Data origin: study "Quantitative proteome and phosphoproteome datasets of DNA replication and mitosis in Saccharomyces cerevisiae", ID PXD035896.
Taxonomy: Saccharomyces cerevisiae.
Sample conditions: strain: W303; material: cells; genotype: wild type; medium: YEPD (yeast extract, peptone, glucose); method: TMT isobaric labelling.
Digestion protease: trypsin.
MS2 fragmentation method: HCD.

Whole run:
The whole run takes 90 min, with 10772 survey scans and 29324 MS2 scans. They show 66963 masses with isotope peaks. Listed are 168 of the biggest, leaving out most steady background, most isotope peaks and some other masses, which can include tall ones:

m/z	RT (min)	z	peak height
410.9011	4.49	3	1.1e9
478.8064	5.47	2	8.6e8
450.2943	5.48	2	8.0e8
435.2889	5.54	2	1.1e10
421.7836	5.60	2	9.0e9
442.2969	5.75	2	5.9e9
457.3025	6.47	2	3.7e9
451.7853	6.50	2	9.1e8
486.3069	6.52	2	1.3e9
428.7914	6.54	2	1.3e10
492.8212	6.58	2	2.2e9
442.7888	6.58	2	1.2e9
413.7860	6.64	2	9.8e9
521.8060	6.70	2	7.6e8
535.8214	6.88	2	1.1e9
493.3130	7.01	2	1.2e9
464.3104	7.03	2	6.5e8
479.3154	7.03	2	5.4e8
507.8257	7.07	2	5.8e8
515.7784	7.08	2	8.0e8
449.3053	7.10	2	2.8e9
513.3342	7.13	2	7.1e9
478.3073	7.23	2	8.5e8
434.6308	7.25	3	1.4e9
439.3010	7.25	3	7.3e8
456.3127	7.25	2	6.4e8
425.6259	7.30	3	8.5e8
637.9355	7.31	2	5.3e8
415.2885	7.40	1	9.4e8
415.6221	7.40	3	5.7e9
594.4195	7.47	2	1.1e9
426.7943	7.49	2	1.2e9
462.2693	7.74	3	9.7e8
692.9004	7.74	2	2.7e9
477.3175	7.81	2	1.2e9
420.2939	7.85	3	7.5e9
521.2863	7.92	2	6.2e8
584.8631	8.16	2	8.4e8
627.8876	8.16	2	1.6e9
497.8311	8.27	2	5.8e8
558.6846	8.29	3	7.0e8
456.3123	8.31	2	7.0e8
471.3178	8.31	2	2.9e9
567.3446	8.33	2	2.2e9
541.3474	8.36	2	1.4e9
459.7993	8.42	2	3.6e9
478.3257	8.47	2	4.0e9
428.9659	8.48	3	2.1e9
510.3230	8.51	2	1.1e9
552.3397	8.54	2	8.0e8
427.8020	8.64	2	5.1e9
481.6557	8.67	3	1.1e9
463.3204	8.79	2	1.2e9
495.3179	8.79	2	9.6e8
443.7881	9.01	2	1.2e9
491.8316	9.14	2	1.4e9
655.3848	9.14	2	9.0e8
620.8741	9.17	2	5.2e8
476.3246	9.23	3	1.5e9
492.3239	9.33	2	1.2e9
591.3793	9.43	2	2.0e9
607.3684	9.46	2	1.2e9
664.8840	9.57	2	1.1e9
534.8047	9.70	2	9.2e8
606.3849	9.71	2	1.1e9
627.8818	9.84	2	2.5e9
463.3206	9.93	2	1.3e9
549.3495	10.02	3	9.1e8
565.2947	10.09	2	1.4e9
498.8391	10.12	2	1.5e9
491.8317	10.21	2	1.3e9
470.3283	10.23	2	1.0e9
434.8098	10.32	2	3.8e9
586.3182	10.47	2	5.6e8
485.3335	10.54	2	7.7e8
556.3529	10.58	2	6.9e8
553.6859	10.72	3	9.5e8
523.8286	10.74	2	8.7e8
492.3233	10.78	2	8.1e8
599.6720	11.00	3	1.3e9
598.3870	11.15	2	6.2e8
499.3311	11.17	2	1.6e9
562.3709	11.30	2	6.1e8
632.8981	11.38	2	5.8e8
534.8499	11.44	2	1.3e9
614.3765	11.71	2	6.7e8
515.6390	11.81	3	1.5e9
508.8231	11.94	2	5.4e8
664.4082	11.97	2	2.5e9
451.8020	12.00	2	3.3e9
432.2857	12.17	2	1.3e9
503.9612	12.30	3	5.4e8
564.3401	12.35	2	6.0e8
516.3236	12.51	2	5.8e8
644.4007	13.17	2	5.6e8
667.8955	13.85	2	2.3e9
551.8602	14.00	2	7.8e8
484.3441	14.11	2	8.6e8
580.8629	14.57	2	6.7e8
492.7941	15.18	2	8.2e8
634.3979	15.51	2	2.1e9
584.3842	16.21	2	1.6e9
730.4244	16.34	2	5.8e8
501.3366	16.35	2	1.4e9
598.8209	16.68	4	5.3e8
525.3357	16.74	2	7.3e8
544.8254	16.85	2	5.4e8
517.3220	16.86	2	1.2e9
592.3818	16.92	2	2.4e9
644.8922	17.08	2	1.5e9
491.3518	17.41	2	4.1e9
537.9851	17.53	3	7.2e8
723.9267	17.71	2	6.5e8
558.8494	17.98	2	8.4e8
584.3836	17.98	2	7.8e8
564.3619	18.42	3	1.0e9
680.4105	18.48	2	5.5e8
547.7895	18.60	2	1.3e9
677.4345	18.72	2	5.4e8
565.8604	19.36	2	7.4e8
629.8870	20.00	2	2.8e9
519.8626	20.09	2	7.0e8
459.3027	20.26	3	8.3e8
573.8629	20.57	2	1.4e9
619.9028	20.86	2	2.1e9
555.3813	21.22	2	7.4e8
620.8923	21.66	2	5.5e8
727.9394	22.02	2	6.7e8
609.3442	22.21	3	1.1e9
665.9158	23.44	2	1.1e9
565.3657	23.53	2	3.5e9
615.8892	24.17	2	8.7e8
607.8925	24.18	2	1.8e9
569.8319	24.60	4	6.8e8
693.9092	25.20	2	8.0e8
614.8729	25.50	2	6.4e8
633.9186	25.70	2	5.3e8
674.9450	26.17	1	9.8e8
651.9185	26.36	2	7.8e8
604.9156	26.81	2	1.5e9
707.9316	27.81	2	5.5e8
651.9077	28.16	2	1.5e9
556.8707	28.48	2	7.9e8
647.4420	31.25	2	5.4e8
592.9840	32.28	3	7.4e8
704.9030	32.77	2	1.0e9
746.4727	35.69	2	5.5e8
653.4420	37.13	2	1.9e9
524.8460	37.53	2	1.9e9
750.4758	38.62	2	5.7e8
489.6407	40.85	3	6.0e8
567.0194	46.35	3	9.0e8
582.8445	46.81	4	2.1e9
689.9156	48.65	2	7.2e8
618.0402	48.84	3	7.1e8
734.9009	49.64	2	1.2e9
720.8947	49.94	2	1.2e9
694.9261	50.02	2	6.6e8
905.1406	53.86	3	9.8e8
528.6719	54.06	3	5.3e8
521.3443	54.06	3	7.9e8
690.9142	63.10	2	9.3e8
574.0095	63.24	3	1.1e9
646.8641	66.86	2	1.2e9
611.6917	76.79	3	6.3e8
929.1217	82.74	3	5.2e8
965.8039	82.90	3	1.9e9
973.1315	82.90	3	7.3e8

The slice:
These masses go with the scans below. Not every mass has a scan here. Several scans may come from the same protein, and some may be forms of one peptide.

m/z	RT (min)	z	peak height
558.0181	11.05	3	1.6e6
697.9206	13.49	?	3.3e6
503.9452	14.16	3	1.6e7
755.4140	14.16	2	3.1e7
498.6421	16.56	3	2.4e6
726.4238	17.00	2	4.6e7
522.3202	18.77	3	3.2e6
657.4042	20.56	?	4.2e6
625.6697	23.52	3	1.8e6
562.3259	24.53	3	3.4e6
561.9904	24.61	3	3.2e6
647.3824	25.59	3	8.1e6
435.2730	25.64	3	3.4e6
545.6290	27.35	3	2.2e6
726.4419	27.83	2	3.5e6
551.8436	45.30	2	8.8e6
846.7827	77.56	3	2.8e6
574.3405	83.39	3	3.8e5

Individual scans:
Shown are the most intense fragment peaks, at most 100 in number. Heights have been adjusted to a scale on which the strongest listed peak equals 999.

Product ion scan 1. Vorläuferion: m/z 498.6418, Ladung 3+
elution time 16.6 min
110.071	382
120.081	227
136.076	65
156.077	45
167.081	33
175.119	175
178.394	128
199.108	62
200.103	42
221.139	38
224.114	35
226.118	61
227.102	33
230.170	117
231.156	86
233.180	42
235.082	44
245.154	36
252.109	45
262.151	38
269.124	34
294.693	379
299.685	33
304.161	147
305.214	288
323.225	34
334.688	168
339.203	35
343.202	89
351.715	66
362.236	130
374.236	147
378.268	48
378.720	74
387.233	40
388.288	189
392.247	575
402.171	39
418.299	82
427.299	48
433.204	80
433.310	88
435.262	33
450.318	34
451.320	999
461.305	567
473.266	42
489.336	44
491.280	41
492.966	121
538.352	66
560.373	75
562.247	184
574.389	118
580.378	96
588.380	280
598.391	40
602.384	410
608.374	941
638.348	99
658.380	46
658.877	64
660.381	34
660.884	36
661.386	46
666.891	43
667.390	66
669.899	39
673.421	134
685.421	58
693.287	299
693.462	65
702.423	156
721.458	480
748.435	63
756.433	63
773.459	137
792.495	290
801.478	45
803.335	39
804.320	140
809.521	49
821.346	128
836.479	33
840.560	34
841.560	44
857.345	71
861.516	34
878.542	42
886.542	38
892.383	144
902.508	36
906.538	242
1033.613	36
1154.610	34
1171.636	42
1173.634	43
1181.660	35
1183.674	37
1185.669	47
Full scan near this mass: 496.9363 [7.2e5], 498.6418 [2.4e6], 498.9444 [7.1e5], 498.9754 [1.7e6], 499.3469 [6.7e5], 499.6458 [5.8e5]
Identified fragments: y(1) (451.32), y(2) (588.38), y(2)++ (294.69), y(3) (702.42), y(3)++ (351.72), y(4) (773.46), y(4)++ (387.23), y(5) (886.54), y(6) (1033.61), b(1) (362.24), b(2) (461.31), b(3) (608.37), b(4) (721.46), b(5) (792.50), b(6) (906.54), y(3)-NH3++ (343.20), y(4)-NH3 (756.43), y(4)-NH3++ (378.72), y(5)-NH3++ (435.26), a(2) (433.31), a(3) (580.38), a(4) (693.46), a(6) (878.54), precursor-NH3+++ (492.97), int(NH-CO) (224.11), int(NH) (252.11), imm H (110.07), imm F (120.08), whole tag (305.21)
Peptide candidates:
- (tmtpro)-GVFLANHK(tmtpro), very strong

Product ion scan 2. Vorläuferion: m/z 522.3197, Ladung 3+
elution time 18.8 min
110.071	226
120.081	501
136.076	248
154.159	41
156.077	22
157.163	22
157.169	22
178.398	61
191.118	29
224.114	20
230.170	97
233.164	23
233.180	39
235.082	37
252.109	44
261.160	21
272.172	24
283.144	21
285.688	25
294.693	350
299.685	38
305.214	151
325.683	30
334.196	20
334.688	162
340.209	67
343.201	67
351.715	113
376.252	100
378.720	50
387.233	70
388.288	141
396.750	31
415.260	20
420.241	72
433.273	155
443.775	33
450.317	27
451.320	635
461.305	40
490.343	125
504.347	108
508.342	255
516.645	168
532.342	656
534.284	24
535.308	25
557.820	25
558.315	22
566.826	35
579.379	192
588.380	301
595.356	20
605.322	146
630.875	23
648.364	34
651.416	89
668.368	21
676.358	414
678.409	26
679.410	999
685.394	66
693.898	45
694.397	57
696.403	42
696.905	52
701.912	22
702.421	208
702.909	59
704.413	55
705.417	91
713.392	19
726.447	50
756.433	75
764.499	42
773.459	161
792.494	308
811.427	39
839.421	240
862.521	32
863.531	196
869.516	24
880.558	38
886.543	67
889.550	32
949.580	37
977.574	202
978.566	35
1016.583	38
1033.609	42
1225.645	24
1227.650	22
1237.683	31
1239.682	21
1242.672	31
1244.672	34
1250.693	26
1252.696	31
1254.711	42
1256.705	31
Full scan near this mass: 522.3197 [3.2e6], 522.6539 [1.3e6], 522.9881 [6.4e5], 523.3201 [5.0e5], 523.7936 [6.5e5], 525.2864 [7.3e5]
Relative to scan 1, this peptide measures about 71.03 Da heavier. Recurring here: scan 1's y(2), y(2)++, y(3), y(3)++, y(4), y(4)++, y(5) and y(6). Shifted by that mass: scan 1's b(1) to 433.27 (b(2) here), b(2) to 532.34 (b(3) here), b(3) to 679.41 (b(4) here), b(4) to 792.49 (b(5) here), b(5) to 863.53 (b(6) here).
Identified fragments: y(1) (451.32), y(2) (588.38), y(2)++ (294.69), y(3) (702.42), y(3)++ (351.72), y(4) (773.46), y(4)++ (387.23), y(5) (886.54), y(5)++ (443.78), y(6) (1033.61), y(8)++ (595.36), b(1) (376.25), b(2) (433.27), b(3) (532.34), b(4) (679.41), b(5) (792.49), b(6) (863.53), b(7) (977.57), b(8)++ (557.82), y(3)-NH3 (685.39), y(3)-NH3++ (343.20), y(4)-NH3 (756.43), y(4)-NH3++ (378.72), y(5)-NH3 (869.52), y(6)-NH3 (1016.58), b(2)-H2O (415.26), a(3) (504.35), a(4) (651.42), a(5) (764.50), a(7) (949.58), precursor-NH3+++ (516.65), int(NH-CO) (224.11), int(FL-CO) (233.16), int(NH) (252.11), int(FL) (261.16), imm H (110.07), imm F (120.08), whole tag (305.21)
Peptide candidates:
- (tmtpro)-AGVFLANHK(tmtpro), very strong

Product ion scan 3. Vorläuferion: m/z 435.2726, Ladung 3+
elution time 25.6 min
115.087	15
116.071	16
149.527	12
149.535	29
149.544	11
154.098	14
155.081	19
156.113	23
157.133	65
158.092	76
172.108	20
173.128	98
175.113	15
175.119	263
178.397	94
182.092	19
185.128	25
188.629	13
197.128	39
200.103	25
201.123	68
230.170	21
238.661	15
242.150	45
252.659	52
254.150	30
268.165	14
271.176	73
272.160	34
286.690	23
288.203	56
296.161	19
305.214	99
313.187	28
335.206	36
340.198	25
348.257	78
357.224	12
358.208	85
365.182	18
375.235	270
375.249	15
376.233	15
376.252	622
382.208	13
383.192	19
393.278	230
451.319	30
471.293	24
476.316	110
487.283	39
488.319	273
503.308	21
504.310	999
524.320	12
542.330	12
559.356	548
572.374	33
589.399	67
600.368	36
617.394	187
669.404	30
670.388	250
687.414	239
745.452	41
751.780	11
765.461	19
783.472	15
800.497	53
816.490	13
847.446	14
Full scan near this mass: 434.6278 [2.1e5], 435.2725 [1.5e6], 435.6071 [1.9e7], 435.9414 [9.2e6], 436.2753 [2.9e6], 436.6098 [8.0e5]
Identified fragments: y(1) (175.12), y(2) (288.20), y(3) (375.24), y(4) (488.32), y(5) (559.36), y(6) (687.41), y(7) (800.50), b(1) (376.25), b(2) (504.31), b(3) (617.39), b(4) (745.45), b(5) (816.49), y(1)-NH3 (158.09), y(2)-NH3 (271.18), y(3)-H2O (357.22), y(3)-NH3 (358.21), y(4)-NH3 (471.29), y(5)-NH3 (542.33), y(6)-H2O (669.40), y(6)-NH3 (670.39), y(6)-H2O++ (335.21), y(7)-NH3 (783.47), b(2)-NH3 (487.28), b(3)-NH3 (600.37), a(1) (348.26), a(2) (476.32), a(3) (589.40), int(AI-CO) (157.13), int(QA-CO) (172.11), int(IS-CO) (173.13), int(AI) (185.13), int(QA) (200.10), int(IS) (201.12), int(QL) (242.15), int(AIS-H2O) (254.15), int(AIS) (272.16), int(LQA) (313.19), whole tag (305.21)
Peptide candidates:
- (tmtpro)-AQLQAISLR, very strong

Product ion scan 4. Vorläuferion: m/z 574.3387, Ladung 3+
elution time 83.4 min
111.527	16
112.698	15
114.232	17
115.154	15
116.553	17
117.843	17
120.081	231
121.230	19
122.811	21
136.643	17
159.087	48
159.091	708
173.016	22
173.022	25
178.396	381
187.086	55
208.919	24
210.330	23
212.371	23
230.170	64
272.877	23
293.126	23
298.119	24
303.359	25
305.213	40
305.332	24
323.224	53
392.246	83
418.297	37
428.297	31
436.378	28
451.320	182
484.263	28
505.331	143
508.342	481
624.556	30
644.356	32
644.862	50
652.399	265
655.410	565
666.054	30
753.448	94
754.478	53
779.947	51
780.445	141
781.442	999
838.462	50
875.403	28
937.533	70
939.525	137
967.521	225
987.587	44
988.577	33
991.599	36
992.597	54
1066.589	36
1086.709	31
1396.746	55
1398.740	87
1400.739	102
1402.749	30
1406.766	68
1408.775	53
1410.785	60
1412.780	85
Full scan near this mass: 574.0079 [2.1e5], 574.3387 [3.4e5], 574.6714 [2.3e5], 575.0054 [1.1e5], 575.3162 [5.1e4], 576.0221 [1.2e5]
Identified fragments: y(1) (451.32), y(2) (508.34), y(3) (655.41), y(4) (754.48), b(1) (392.25), b(2) (505.33), b(3) (652.40), b(4) (781.44), b(5) (967.52), b(6) (1066.59), a(4) (753.45), a(5) (939.53), imm F (120.08), imm W (159.09), whole tag (305.21)
Peptide candidates:
- (tmtpro)-SLFEWVFGK(tmtpro), very strong

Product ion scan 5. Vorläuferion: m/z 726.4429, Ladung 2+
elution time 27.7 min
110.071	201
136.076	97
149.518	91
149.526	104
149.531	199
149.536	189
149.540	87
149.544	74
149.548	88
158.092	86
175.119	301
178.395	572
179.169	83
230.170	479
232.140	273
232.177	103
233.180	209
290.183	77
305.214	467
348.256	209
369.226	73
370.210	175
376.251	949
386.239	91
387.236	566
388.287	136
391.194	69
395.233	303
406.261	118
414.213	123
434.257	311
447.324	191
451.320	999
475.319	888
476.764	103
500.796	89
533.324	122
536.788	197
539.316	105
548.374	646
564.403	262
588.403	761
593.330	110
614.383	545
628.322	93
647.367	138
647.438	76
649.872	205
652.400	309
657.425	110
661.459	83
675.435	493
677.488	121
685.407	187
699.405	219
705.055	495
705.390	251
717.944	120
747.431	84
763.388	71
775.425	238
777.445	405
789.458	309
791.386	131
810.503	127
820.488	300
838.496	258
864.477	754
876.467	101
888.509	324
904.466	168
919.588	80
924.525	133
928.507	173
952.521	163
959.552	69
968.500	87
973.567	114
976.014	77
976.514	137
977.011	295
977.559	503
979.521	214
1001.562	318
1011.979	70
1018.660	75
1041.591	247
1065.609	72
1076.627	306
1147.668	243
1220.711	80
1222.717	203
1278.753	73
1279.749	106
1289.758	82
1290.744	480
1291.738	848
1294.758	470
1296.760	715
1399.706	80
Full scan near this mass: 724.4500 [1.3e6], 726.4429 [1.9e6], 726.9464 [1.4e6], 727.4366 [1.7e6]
Identified fragments: y(1) (451.32), y(2) (614.38), y(3) (777.45), y(4) (864.48), y(5) (977.56), y(6) (1076.63), b(1) (376.25), b(2) (475.32), b(3) (588.40), b(4) (675.44), b(5) (838.50), b(6) (1001.56), y(5)-H2O (959.55), b(4)-H2O (657.43), b(5)-H2O (820.49), a(1) (348.26), a(2) (447.32), a(4) (647.44), a(5) (810.50), a(6) (973.57), imm Y (136.08), whole tag (305.21)
Peptide candidates:
- (tmtpro)-AVLSYYK(tmtpro), very strong

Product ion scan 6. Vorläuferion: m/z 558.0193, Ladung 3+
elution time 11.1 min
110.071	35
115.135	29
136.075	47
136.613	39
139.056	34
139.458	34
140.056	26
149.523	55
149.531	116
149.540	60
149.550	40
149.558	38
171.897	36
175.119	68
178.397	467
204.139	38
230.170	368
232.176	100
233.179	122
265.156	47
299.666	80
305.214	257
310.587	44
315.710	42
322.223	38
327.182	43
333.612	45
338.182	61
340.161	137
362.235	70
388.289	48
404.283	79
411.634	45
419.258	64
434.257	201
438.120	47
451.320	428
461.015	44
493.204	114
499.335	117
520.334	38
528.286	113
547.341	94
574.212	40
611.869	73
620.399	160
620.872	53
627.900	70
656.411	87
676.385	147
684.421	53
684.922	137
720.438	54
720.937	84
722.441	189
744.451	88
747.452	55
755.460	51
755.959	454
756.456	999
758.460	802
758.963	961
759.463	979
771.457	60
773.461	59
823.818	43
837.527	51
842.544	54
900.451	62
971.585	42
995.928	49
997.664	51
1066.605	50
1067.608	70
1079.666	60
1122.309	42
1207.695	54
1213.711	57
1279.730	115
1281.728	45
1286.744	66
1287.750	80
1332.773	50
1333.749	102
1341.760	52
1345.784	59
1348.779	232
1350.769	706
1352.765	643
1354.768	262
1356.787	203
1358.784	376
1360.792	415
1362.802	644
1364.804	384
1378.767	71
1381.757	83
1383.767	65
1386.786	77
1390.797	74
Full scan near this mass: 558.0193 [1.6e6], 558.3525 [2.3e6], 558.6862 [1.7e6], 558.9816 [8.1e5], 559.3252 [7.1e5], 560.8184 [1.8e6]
Identified fragments: no ion series assigned
Peptide candidates: unidentified

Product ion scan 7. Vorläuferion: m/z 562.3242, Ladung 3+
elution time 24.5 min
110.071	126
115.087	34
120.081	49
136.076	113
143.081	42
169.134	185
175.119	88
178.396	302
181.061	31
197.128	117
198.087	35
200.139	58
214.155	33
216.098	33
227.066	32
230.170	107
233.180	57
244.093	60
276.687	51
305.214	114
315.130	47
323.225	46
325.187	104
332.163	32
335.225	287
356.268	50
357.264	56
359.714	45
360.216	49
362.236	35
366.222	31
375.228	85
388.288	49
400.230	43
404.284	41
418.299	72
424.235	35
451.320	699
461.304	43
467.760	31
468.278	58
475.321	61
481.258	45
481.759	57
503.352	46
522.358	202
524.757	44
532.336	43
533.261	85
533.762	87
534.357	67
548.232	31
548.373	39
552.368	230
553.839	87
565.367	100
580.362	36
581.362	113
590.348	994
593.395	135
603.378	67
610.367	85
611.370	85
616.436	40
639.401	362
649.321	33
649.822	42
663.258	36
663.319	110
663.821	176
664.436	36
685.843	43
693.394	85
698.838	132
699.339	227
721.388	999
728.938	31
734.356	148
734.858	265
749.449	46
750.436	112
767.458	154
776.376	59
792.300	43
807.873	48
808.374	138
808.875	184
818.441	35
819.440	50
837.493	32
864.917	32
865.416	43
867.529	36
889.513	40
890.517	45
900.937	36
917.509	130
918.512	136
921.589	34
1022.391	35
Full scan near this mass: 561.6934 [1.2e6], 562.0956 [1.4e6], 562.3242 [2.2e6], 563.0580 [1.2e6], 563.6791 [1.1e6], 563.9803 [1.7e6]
Identified fragments: y(1) (451.32), y(2) (552.37), y(2)++ (276.69), y(3) (639.40), y(4) (767.46), b(1) (362.24), b(2) (475.32), b(3) (590.35), b(4) (721.39), b(5) (818.44), b(6) (917.51), y(2)-H2O (534.36), y(4)-H2O (749.45), y(4)-NH3 (750.44), y(4)-H2O++ (375.23), a(4) (693.39), a(6) (889.51), int(PVQ) (325.19), whole tag (305.21), b(5) isotope (819.44), a(6) isotope (890.52), b(6) isotope (918.51)
Peptide candidates:
- (tmtpro)-GLDMPVQSTK(tmtpro) at M+1, very strong

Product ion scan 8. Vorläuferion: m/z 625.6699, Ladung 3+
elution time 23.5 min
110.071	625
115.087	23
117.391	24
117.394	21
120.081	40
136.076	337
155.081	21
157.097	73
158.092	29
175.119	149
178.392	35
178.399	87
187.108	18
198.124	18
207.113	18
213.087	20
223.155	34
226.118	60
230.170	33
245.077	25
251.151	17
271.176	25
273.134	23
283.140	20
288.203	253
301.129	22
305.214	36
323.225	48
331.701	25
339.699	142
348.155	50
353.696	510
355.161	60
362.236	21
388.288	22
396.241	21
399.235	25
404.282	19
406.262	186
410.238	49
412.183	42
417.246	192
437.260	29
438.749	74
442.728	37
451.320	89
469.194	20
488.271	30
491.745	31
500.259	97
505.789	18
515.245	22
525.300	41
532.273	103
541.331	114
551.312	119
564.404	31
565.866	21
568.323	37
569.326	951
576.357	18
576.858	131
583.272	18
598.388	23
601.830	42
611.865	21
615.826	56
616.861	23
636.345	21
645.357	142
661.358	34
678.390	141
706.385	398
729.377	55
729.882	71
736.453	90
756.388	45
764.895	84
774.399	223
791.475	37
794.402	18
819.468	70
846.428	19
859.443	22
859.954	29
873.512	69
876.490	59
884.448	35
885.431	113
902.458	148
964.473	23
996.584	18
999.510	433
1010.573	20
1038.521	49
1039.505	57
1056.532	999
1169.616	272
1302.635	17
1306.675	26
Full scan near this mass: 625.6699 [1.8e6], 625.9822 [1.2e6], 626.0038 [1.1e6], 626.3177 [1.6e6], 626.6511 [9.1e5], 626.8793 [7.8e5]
Identified fragments: y(1) (175.12), y(2) (288.20), y(3) (417.25), y(4) (532.27), y(5) (645.36), y(6) (774.40), y(7) (902.46), y(8) (999.51), y(8)++ (500.26), y(9) (1056.53), y(10) (1169.62), y(11) (1306.68), b(1) (406.26), b(2) (569.33), b(3) (706.39), b(3)++ (353.70), b(4) (819.47), b(4)++ (410.24), b(5) (876.49), b(5)++ (438.75), b(8)++ (615.83), b(10)++ (729.88), b(11)++ (794.40), y(1)-NH3 (158.09), y(2)-NH3 (271.18), y(3)-H2O (399.24), y(4)-NH3 (515.25), y(6)-H2O (756.39), y(7)-H2O (884.45), y(7)-NH3 (885.43), y(7)-H2O++ (442.73), y(8)-NH3++ (491.75), y(9)-H2O (1038.52), y(9)-NH3 (1039.51), a(2) (541.33), a(3) (678.39), a(4) (791.48), int(GP) (155.08), int(PQ-CO) (198.12), int(HL-CO) (223.16), int(PQ) (226.12), int(DE) (245.08), int(HL) (251.15), int(YH-CO) (273.13), int(GPQ) (283.14), int(YH) (301.13), int(PQE) (355.16), int(GPQE) (412.18), int(PQEID) (583.27), imm H (110.07), imm Y (136.08), whole tag (305.21)
Peptide candidates:
- (tmtpro)-TYHLGPQEIDEIR, very strong

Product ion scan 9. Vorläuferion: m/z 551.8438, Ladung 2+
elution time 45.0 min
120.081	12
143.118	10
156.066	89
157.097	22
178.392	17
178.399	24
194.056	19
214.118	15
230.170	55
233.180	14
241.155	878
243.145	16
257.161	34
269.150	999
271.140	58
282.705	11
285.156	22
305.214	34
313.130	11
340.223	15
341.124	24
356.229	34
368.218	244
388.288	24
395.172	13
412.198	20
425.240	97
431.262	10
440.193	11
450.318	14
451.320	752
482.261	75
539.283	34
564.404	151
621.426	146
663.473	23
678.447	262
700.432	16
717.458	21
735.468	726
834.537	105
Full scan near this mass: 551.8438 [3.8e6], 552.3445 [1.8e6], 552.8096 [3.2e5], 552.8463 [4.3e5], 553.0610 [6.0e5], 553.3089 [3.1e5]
Identified fragments: no ion series assigned
Peptide candidates: not identified

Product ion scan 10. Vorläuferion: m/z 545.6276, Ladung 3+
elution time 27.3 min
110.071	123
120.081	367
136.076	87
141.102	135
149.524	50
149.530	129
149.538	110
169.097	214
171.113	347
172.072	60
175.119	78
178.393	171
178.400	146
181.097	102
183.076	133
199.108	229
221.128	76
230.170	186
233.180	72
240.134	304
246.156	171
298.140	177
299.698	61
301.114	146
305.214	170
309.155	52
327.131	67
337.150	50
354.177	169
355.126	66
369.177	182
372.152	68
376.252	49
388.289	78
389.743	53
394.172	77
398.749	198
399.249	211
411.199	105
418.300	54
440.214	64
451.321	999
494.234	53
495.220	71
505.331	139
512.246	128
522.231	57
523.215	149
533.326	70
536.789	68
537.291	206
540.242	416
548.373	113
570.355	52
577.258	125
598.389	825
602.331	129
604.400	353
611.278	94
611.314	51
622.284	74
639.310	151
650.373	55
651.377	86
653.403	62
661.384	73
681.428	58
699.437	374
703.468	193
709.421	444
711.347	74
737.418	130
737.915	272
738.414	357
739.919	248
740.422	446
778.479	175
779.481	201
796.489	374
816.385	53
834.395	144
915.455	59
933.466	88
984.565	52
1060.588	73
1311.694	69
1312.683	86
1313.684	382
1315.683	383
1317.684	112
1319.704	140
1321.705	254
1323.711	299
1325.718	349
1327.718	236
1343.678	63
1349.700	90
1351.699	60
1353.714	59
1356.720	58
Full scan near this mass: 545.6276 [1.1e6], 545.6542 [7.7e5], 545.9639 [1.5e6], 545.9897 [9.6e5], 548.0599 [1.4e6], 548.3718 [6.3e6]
Identified fragments: y(1) (451.32), y(2) (598.39), y(2)++ (299.70), y(3) (699.44), y(4) (796.49), y(4)++ (398.75), b(3) (298.14), b(4) (369.18), b(5) (440.21), b(7) (611.28), y(3)-H2O (681.43), y(4)-H2O (778.48), y(4)-H2O++ (389.74), b(2)-H2O (183.08), int(APA) (240.13), int(NGE) (301.11), int(PAAN) (354.18), int(ANGE) (372.15), int(PAANG) (411.20), int(PAANGE) (540.24), imm F (120.08), whole tag (305.21)
Peptide candidates:
- (ac)-SAPAANGEVPTFK(tmtpro), very strong

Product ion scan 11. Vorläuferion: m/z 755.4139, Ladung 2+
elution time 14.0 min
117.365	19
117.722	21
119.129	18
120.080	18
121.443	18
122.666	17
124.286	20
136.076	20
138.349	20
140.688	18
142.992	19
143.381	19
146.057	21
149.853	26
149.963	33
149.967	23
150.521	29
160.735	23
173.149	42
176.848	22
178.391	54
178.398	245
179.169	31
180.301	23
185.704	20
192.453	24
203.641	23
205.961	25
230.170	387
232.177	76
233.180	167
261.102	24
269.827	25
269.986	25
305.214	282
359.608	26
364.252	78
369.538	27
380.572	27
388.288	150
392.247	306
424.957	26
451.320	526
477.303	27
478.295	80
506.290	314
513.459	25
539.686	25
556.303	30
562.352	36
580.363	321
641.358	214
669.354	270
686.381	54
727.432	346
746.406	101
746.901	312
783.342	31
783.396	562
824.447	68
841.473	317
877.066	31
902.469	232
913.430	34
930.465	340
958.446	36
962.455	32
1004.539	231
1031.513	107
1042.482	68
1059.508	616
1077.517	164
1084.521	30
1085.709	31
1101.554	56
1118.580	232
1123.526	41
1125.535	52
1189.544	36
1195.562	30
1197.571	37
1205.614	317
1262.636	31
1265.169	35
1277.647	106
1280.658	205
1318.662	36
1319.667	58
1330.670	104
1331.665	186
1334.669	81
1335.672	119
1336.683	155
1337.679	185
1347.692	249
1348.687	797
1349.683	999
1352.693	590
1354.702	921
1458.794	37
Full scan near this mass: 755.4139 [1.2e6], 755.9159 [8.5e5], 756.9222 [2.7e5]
Identified fragments: y(1) (451.32), y(2) (580.36), y(3) (727.43), y(4) (841.47), y(5) (1004.54), y(6) (1118.58), b(1) (392.25), b(2) (506.29), b(3) (669.35), b(4) (783.40), b(5) (930.47), b(6) (1059.51), y(2)-H2O (562.35), y(4)-NH3 (824.45), y(6)-NH3 (1101.55), b(5)-NH3 (913.43), b(6)-NH3 (1042.48), a(1) (364.25), a(2) (478.30), a(3) (641.36), a(5) (902.47), a(6) (1031.51), precursor-H2O++ (746.41), precursor-NH3++ (746.90), imm F (120.08), imm Y (136.08), whole tag (305.21)
Peptide candidates:
- (tmtpro)-SNYNFEK(tmtpro), very strong

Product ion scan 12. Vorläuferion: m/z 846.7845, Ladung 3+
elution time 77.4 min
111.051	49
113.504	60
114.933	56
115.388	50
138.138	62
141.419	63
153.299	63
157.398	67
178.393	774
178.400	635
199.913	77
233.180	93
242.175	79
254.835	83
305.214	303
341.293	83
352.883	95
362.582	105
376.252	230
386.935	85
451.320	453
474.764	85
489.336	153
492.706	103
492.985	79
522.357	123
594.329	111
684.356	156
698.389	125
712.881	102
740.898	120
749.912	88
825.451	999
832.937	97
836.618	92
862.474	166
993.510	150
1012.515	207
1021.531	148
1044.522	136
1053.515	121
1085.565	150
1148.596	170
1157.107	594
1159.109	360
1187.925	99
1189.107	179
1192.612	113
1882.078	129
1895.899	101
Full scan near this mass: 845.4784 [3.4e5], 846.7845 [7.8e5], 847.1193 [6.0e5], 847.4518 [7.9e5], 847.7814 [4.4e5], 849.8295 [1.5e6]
Identified fragments: no ion series assigned
Peptide candidates: unknown

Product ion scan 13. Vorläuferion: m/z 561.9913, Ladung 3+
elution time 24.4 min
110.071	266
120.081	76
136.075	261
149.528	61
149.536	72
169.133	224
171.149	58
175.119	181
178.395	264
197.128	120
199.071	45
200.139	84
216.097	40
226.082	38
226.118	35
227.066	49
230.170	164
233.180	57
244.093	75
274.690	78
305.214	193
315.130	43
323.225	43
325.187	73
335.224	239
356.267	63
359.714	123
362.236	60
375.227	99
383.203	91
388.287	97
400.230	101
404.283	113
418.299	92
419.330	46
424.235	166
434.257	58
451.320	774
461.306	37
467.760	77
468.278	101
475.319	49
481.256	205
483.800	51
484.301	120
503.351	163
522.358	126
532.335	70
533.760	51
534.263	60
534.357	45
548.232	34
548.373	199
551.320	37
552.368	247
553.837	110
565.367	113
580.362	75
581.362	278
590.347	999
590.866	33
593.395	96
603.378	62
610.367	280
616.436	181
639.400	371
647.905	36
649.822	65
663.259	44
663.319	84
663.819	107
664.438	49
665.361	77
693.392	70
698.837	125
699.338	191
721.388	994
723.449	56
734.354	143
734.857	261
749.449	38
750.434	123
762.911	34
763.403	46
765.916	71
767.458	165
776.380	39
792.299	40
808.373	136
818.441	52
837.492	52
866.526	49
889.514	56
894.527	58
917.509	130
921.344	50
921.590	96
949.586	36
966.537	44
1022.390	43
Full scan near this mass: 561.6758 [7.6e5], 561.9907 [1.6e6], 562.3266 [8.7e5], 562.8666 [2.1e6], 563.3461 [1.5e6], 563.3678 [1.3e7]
Identified fragments: y(1) (451.32), y(2) (552.37), y(3) (639.40), y(4) (767.46), y(5) (866.53), b(1) (362.24), b(2) (475.32), b(3) (590.35), b(4) (721.39), b(5) (818.44), b(6) (917.51), y(2)-H2O (534.36), y(4)-H2O (749.45), y(4)-NH3 (750.43), y(4)-H2O++ (375.23), a(4) (693.39), a(6) (889.51), int(PVQ) (325.19), whole tag (305.21)
Peptide candidates:
- (tmtpro)-GLDMPVQSTK(tmtpro), very strong

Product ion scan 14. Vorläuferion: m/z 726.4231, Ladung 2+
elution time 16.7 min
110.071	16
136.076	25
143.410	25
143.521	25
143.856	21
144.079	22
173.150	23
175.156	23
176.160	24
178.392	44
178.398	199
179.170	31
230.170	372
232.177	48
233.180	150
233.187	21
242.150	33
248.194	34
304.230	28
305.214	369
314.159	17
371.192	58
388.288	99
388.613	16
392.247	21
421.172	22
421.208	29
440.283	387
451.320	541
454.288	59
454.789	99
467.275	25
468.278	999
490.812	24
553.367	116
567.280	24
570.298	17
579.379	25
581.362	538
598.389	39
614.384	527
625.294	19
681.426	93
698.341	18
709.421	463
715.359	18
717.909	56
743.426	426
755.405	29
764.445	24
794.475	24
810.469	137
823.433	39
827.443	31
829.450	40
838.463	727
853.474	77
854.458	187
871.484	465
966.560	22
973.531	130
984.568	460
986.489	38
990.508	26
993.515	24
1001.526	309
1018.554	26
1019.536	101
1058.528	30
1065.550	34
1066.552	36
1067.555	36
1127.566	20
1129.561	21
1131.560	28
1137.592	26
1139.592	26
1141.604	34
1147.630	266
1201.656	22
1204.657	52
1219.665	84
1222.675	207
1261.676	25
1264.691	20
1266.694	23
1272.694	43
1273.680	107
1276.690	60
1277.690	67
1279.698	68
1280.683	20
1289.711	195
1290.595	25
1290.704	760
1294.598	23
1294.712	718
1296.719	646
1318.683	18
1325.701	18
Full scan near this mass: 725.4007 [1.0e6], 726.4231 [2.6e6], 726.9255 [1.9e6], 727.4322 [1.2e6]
Identified fragments: no ion series assigned
Peptide candidates: unassigned

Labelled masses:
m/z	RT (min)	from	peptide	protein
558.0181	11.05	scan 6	unknown	-
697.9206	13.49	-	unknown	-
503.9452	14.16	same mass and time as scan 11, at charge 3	(tmtpro)-SNYNFEK(tmtpro)	GSP1 (or a close relative)
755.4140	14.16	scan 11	(tmtpro)-SNYNFEK(tmtpro)	GSP1 (or a close relative)
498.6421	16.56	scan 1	(tmtpro)-GVFLANHK(tmtpro)	RPS31
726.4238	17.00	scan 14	unknown	-
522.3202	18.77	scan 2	(tmtpro)-AGVFLANHK(tmtpro)	RPS31
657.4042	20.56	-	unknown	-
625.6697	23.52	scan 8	(tmtpro)-TYHLGPQEIDEIR	MRPL20
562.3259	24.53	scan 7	(tmtpro)-GLDMPVQSTK(tmtpro) at M+1	MRPL20
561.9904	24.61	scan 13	(tmtpro)-GLDMPVQSTK(tmtpro)	MRPL20
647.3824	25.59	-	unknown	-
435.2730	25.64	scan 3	(tmtpro)-AQLQAISLR	DID4
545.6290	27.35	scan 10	(ac)-SAPAANGEVPTFK(tmtpro)	GSP1
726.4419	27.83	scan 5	(tmtpro)-AVLSYYK(tmtpro)	RPS31
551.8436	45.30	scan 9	unknown	-
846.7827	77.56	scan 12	unknown	-
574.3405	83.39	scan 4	(tmtpro)-SLFEWVFGK(tmtpro)	DID4

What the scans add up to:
- Scans 1, 2 and 5: 3 peptides of Ubiquitin-ribosomal protein eS31 fusion protein (RPS31, P05759). These scans cover residues 101-107 and 128-136 of its 152 residues.
- Scans 3 and 4: 2 peptides of DOA4-independent degradation protein 4 (DID4, P36108). These scans cover residues 2-10 and 84-92 of its 232 residues.
- Scans 7, 8 and 13: 2 peptides of Large ribosomal subunit protein mL58 (MRPL20, P22354). These scans cover residues 84-93 and 111-123 of its 195 residues.
- Scans 10 and 11: 2 peptides of GTP-binding nuclear protein GSP1/CNR1 (GSP1, P32835). These scans cover residues 2-14 and 155-161 of its 219 residues. 1 of the peptides could also come from a close relative.